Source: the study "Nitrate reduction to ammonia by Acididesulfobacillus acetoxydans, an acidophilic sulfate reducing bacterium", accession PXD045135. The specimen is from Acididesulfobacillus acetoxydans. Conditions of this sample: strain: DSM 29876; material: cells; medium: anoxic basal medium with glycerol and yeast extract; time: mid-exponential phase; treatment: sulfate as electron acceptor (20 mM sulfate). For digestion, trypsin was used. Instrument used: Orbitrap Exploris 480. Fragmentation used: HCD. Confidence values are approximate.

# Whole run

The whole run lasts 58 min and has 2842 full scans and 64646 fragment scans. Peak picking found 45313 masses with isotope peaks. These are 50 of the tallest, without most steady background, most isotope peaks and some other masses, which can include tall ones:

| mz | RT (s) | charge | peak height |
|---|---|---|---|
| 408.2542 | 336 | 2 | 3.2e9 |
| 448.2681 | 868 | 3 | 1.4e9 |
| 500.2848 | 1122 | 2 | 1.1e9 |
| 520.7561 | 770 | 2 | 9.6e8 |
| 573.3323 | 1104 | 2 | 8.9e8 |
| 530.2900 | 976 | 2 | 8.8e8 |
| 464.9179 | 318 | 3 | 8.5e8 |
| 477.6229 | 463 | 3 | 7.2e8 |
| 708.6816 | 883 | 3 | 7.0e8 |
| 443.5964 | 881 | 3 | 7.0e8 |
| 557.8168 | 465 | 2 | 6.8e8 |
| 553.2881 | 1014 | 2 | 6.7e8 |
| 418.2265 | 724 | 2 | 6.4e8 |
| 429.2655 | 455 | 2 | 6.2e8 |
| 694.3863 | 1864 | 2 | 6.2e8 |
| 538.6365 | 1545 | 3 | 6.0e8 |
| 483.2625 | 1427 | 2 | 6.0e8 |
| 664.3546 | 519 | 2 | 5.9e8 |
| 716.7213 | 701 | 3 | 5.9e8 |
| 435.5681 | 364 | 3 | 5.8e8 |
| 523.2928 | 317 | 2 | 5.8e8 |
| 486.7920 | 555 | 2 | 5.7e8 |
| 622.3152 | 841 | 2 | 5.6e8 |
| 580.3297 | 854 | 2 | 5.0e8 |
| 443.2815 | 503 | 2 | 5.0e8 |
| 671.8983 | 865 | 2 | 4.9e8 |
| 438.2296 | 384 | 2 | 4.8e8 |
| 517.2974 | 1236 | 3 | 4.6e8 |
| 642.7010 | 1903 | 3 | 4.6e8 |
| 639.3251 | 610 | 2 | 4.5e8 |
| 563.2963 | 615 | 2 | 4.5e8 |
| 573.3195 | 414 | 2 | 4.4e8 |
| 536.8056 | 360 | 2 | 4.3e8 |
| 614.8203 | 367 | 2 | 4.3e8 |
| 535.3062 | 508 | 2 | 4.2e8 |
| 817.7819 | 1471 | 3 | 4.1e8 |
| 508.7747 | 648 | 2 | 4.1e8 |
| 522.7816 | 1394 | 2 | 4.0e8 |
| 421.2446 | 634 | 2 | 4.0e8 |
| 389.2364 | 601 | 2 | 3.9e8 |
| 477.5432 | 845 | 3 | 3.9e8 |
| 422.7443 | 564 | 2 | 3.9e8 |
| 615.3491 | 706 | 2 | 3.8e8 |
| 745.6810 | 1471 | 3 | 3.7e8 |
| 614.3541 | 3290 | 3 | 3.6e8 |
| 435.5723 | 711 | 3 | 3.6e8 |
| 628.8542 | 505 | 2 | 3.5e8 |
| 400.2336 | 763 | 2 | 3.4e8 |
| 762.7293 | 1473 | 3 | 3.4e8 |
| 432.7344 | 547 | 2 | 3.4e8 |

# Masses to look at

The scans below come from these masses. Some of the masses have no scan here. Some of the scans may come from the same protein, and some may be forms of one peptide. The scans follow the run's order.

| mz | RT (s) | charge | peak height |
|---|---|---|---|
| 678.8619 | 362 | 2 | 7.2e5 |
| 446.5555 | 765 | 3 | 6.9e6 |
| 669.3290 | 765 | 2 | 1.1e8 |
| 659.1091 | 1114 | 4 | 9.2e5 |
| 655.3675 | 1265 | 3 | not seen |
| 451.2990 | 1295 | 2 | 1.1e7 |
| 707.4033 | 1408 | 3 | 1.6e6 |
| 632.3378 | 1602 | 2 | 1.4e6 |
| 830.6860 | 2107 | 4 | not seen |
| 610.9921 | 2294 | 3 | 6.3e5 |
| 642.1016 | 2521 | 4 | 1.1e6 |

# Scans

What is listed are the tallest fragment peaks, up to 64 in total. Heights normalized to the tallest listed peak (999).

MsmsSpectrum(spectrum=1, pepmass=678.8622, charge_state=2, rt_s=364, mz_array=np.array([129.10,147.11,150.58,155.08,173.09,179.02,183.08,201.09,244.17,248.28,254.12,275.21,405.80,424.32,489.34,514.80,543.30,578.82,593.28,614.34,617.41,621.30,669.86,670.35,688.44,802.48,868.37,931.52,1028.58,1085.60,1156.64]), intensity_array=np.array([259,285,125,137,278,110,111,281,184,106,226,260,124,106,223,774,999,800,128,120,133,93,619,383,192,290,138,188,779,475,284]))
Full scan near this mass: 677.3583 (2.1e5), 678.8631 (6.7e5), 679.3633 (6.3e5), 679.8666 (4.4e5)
ID: EAAGPENAQTLKK 99%
Labelled peaks: y10²⁺ 543.30; y11²⁺ 578.82; y9 1028.58; y9²⁺ 514.80; parent-H2O²⁺ 669.86; y10 1085.60; parent-NH3²⁺ 670.35; y7 802.48; y1 147.11; y11 1156.64; b2 201.09; a2 173.09; y2 275.21; y1-H2O 129.10; b3-H2O 254.12; y4 489.34; y6 688.44; y8 931.52; b9 868.37; internal GP 155.08; y5 617.41; y12²⁺ 614.34; b2-H2O 183.08

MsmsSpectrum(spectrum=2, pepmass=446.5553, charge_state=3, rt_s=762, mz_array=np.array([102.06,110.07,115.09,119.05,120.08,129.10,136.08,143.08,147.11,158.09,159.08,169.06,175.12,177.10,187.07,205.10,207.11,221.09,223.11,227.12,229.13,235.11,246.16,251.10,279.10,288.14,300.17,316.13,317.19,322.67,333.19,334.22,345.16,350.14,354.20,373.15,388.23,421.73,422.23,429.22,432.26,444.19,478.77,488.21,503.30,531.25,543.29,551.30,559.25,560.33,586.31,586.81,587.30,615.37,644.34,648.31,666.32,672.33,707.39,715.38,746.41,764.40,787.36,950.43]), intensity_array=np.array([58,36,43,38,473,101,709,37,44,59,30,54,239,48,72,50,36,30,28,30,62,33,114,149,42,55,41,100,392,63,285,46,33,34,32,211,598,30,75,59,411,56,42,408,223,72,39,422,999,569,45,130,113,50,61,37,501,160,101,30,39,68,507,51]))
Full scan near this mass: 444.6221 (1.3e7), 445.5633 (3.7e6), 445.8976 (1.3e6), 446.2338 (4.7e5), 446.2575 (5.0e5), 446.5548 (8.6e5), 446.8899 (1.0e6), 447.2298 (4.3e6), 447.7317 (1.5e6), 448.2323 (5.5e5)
ID: SREDAIDYAAAR 99%
Labelled peaks: b5 559.25; immonium Y 136.08; y4 388.23; b7 787.36; y6 666.32; y5 551.30; b4 488.21; y3 317.19; y1 175.12; b6 672.33; internal DY-CO 251.10; y2 246.16; a5 531.25; y2-NH3 229.13; a6 644.34; y1-NH3 158.09; immonium E 102.06; b8 950.43; internal AA-CO 115.09; internal DY 279.10; y3-NH3 300.17; internal AA 143.08; y6-H2O 648.31; internal YA-CO 207.11; internal DYA 350.14; internal YA 235.11; b2-NH3 227.12
Looks chimeric with: EGFGAVSAR (2+, m/z 447.23): b2 187.07; y3 333.19; y4 432.26; y5 503.30; y7 707.39; y8 764.40

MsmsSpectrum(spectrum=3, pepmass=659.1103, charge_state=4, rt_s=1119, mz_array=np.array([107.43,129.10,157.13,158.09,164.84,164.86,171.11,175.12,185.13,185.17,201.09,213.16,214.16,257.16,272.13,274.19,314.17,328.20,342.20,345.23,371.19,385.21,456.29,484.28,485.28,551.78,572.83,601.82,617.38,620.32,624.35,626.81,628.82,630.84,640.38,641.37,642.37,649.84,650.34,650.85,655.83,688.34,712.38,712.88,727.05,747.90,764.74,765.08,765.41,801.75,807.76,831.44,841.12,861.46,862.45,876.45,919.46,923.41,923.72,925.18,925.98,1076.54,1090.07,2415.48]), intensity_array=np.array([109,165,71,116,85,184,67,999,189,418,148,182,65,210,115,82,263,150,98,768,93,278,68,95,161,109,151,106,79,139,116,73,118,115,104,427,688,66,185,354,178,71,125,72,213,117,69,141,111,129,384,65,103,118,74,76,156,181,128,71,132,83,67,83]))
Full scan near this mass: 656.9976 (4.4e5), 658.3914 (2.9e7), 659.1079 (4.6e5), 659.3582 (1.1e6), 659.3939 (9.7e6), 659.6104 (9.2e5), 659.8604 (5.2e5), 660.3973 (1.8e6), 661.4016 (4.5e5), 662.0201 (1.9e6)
ID: LVEIAEKEGAVAIAHGATGKGNDQVR 99%
Labelled peaks: y1 175.12; a2 185.17; y24³⁺ 807.76; internal EIA 314.17; y22³⁺ 727.05; y2-NH3 257.16; b2 213.16; y13²⁺ 655.83; y23³⁺ 13C 765.08; y12²⁺ 620.32; y19²⁺ 925.98; y14²⁺ 712.38; y18²⁺ 861.46; y15²⁺ 747.90; y1-NH3 158.09; y25⁴⁺ 630.84; y11²⁺ 551.78; b3 342.20; y2 274.19; y6 688.34; y23³⁺ 764.74; y22²⁺ 1090.07

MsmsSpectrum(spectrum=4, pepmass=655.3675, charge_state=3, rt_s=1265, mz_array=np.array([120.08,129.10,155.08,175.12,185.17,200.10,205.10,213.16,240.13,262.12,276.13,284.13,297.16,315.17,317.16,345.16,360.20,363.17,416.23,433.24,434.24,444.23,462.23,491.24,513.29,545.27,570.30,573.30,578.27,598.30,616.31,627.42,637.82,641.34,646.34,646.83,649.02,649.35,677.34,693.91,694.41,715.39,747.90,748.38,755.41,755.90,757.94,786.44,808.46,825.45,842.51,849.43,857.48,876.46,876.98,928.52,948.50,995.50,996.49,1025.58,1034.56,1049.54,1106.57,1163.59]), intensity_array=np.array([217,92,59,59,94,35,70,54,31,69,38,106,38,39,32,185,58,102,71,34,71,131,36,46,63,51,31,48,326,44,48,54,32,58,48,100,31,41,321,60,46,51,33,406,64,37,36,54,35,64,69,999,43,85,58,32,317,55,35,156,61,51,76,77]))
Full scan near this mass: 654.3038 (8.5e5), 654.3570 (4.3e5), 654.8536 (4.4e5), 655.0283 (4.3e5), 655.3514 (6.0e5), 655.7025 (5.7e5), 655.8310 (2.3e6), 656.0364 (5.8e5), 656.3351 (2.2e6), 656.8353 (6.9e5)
ID: LVEIAEKEGAVAIAHGATGK 90%
Labelled peaks: a2 185.17; y1-H2O 129.10; y18²⁺ 876.46; y13-H2O 1163.59; y9 825.45; y16²⁺ 755.41; y12-H2O 1034.56; y7 641.34; b2 213.16; b16-NH3²⁺ 786.44; y5 433.24; y6 570.30
Looks chimeric with: FGGTVTAVSMGGAR (2+, m/z 655.83): y1 175.12; b2 205.10; y4 360.20; b4 363.17; b5 462.23; y5 491.24; y6 578.27; y7 677.34; y8 748.38; y9 849.43; y10 948.50; y11 1049.54; y12 1106.57

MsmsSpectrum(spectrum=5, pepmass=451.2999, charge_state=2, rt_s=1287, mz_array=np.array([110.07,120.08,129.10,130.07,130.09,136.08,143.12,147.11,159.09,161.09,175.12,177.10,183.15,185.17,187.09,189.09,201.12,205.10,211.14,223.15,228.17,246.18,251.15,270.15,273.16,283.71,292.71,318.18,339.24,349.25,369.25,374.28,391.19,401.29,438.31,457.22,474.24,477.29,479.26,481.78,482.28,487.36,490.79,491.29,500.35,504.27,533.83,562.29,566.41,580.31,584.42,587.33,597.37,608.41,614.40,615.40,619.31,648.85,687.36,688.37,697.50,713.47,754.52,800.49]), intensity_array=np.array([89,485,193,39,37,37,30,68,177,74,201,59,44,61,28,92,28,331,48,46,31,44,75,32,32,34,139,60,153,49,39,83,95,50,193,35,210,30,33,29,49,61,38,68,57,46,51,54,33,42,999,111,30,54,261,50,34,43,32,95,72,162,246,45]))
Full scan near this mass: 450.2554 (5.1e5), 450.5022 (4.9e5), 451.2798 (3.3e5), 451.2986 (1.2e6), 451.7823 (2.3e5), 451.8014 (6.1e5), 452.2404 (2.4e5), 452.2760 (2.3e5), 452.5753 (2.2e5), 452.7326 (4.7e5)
ID: FGLPLKVK 99%
Labelled peaks: y5 584.42; immonium F 120.08; b2 205.10; y7 754.52; y1-H2O 129.10; internal PLKV 438.31; internal PLK 339.24; y5²⁺ 292.71; y3 374.28; y6 697.50; y1 147.11; y4 487.36; b3 318.18; a2 177.10; y6²⁺ 349.25; internal LP 211.14; internal LP-CO 183.15; y2 246.18; y7-NH3²⁺ 369.25; y1-NH3 130.09; y2-H2O 228.17; b2-H2O 187.09

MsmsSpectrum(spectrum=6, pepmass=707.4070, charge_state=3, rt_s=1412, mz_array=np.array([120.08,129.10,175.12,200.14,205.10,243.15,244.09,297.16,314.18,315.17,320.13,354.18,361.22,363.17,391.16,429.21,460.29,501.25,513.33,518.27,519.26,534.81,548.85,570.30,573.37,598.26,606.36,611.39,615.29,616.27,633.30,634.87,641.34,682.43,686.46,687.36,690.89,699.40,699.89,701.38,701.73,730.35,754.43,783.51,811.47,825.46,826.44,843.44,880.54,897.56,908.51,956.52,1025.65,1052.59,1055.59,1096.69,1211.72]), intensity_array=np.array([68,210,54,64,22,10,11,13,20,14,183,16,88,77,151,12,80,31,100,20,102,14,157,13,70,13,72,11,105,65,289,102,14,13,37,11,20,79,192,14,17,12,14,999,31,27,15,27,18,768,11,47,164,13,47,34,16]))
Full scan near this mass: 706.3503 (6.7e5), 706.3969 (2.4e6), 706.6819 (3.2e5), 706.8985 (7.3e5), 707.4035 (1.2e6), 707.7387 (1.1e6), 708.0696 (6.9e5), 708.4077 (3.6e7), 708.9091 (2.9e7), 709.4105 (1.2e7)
Relative to scan 4, this peptide measures about 156.12 Da heavier. Shared peaks include scan 4's y6, y7 and y9.
ID: RLVEIAEKEGAVAIAHGATGK 90%
Labelled peaks: y1-H2O 129.10; b7 811.47; y9 825.46; parent-NH3³⁺ 701.73; b9²⁺ 534.81; y7 641.34; b6 682.43; y12 1052.59; y6 570.30; b18²⁺ 908.51; b5 611.39

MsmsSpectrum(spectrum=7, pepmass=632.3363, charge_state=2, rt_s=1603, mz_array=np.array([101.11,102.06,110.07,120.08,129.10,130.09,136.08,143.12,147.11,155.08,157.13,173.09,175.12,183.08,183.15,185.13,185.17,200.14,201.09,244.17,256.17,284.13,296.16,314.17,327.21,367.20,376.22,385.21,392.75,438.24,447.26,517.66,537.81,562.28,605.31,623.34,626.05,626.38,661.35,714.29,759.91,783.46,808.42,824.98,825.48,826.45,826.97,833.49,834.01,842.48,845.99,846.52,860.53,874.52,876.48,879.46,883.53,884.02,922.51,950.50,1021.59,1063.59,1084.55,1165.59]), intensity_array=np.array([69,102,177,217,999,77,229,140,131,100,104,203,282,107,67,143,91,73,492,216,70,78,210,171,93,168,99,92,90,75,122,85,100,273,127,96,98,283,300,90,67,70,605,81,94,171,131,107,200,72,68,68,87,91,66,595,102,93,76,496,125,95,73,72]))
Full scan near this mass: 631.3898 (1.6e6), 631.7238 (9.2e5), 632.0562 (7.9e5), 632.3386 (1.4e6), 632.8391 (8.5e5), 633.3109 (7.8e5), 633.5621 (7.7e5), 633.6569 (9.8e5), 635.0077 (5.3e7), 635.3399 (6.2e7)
ID: EALAAFVDATQK 99%
Labelled peaks: y1-H2O 129.10; y7 808.42; y8 879.46; y9 950.50; b2 201.09; y6 661.35; y5 562.28; immonium F 120.08; b3-H2O 296.16; a2 173.09; b3 314.17; b4-H2O 367.20; internal AL 185.13; y1 147.11; y4 447.26; b2-H2O 183.08; internal AL-CO 157.13; a1 102.06; y3 376.22; y10 1063.59; internal ALAA 327.21; b4 385.21; y1-NH3 130.09; b5-H2O 438.24; internal ALA 256.17; immonium K 101.11

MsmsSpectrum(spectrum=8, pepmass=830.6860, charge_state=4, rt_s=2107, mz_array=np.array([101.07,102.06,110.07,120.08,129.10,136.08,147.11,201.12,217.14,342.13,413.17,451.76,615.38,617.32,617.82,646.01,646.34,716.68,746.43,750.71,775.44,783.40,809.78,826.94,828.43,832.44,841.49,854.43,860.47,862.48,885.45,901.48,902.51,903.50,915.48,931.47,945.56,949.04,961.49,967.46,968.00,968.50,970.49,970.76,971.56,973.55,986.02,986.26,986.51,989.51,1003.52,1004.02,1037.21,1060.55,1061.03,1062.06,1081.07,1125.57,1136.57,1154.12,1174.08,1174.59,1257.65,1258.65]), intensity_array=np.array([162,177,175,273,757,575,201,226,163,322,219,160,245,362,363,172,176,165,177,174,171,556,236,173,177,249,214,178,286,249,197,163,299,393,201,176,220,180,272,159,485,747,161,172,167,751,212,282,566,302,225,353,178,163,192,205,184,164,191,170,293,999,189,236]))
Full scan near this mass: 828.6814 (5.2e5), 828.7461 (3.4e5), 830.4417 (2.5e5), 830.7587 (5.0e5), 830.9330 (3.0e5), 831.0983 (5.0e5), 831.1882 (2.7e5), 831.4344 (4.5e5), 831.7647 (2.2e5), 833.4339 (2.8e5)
ID: RDLYLLGAAPEDAPDEPTHLELGFKEGIPR 60%; or something unlisted 40%
Labelled peaks: b9 973.55; y17²⁺ 13C 968.50; immonium Y 136.08; y17²⁺ 968.00; y8 903.50; y18²⁺ 13C 1004.02; internal PED 342.13; b8 902.51; y21²⁺ 1174.08; immonium F 120.08; y18²⁺ 1003.52; internal APED 413.17; y19²⁺ 1061.03; immonium E 102.06; immonium H 110.07; y20³⁺ 750.71; y20²⁺ 1125.57; b8²⁺ 451.76

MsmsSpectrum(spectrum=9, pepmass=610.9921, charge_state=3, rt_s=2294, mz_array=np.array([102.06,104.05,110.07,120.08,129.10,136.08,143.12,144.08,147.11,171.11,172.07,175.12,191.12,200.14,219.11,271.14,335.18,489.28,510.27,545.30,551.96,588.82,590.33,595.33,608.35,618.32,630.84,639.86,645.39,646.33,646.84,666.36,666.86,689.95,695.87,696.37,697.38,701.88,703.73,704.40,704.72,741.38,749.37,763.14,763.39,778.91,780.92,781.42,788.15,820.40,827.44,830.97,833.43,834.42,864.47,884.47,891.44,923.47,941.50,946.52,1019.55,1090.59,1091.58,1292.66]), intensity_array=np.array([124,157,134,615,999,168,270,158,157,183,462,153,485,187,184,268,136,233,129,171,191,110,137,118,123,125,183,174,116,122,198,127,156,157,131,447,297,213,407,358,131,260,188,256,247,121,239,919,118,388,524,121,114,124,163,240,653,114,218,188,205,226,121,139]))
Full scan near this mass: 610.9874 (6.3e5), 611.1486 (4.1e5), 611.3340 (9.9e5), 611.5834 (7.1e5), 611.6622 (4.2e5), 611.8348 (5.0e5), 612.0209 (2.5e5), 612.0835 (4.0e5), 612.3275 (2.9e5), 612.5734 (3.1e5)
ID: NGVGIVDMVENRLVGMK 90%
Labelled peaks: y1-H2O 129.10; b2 172.07; b3 271.14; y14²⁺ 780.92; y8 946.52; a2 144.08; immonium M 104.05; y1 147.11; y3 335.18; y12²⁺ 695.87; immonium E 102.06; b16-NH3²⁺ 834.42; y11²⁺ 646.33; y10²⁺ 588.82

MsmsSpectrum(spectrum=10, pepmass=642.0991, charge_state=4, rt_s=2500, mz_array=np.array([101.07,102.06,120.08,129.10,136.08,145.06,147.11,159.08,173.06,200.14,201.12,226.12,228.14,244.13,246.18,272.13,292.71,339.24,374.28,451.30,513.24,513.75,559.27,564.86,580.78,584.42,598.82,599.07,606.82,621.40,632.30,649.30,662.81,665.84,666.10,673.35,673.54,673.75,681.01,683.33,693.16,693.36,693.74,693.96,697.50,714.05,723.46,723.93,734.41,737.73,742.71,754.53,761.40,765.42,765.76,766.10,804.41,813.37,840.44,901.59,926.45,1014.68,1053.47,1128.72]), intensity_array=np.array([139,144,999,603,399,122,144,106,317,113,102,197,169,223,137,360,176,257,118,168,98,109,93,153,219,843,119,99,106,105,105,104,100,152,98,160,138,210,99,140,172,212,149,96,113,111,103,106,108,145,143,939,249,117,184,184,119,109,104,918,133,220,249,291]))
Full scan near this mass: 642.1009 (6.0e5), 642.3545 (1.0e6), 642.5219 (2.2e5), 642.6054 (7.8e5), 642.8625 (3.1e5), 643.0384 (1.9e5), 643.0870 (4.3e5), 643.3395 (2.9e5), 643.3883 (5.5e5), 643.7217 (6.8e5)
Relative to scan 5, the neutral mass is about 1663.78 Da heavier. The peaks in common include scan 5's y1, y2, y3, y5, y5²⁺, y6 and y7.
ID: DGVYNQKDAEGFINLFGLPLKVK 99%
Labelled peaks: immonium F 120.08; y7 754.53; y8 901.59; y5 584.42; y1-H2O 129.10; immonium Y 136.08; b3 272.13; b2 173.06; y10 1128.72; internal PLK 339.24; a3 244.13; y9 1014.68; y20³⁺ 13C 765.76; y5²⁺ 292.71; internal IN 228.14; y8²⁺ 451.30; y10²⁺ 564.86; immonium E 102.06; y1 147.11; immonium Q 101.07; y2 246.18; b17-NH3²⁺ 926.45; a2 145.06; y3 374.28; y20³⁺ 765.42; internal IN-CO 200.14; y6 697.50; y11²⁺ 621.40; y13²⁺ 723.46

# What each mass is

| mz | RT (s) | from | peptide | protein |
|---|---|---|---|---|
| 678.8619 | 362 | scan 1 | EAAGPENAQTLKK | endopeptidase La (A0A8S0WL26) |
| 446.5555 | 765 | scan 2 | SREDAIDYAAAR | argG |
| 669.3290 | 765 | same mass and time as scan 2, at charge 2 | SREDAIDYAAAR | argG |
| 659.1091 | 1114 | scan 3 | LVEIAEKEGAVAIAHGATGKGNDQVR | argG |
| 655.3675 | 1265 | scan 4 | LVEIAEKEGAVAIAHGATGK | argG |
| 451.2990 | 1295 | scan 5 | FGLPLKVK | argG |
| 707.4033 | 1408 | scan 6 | RLVEIAEKEGAVAIAHGATGK | argG |
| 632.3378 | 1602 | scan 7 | EALAAFVDATQK | argG |
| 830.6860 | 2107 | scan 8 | RDLYLLGAAPEDAPDEPTHLELGFKEGIPR (uncertain) | argG, if the peptide is right |
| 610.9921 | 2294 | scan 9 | NGVGIVDMVENRLVGMK | argG |
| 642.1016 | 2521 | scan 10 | DGVYNQKDAEGFINLFGLPLKVK | argG |

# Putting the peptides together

- Scans 2, 3, 4, 5, 6, 7, 9 and 10: 8 peptides of Argininosuccinate synthase (argG, A0A8S0VW08). These scans cover residues 99-125, 150-161, 250-266, 321-332 and 369-391 of its 401 residues. Scan 8 may belong here too.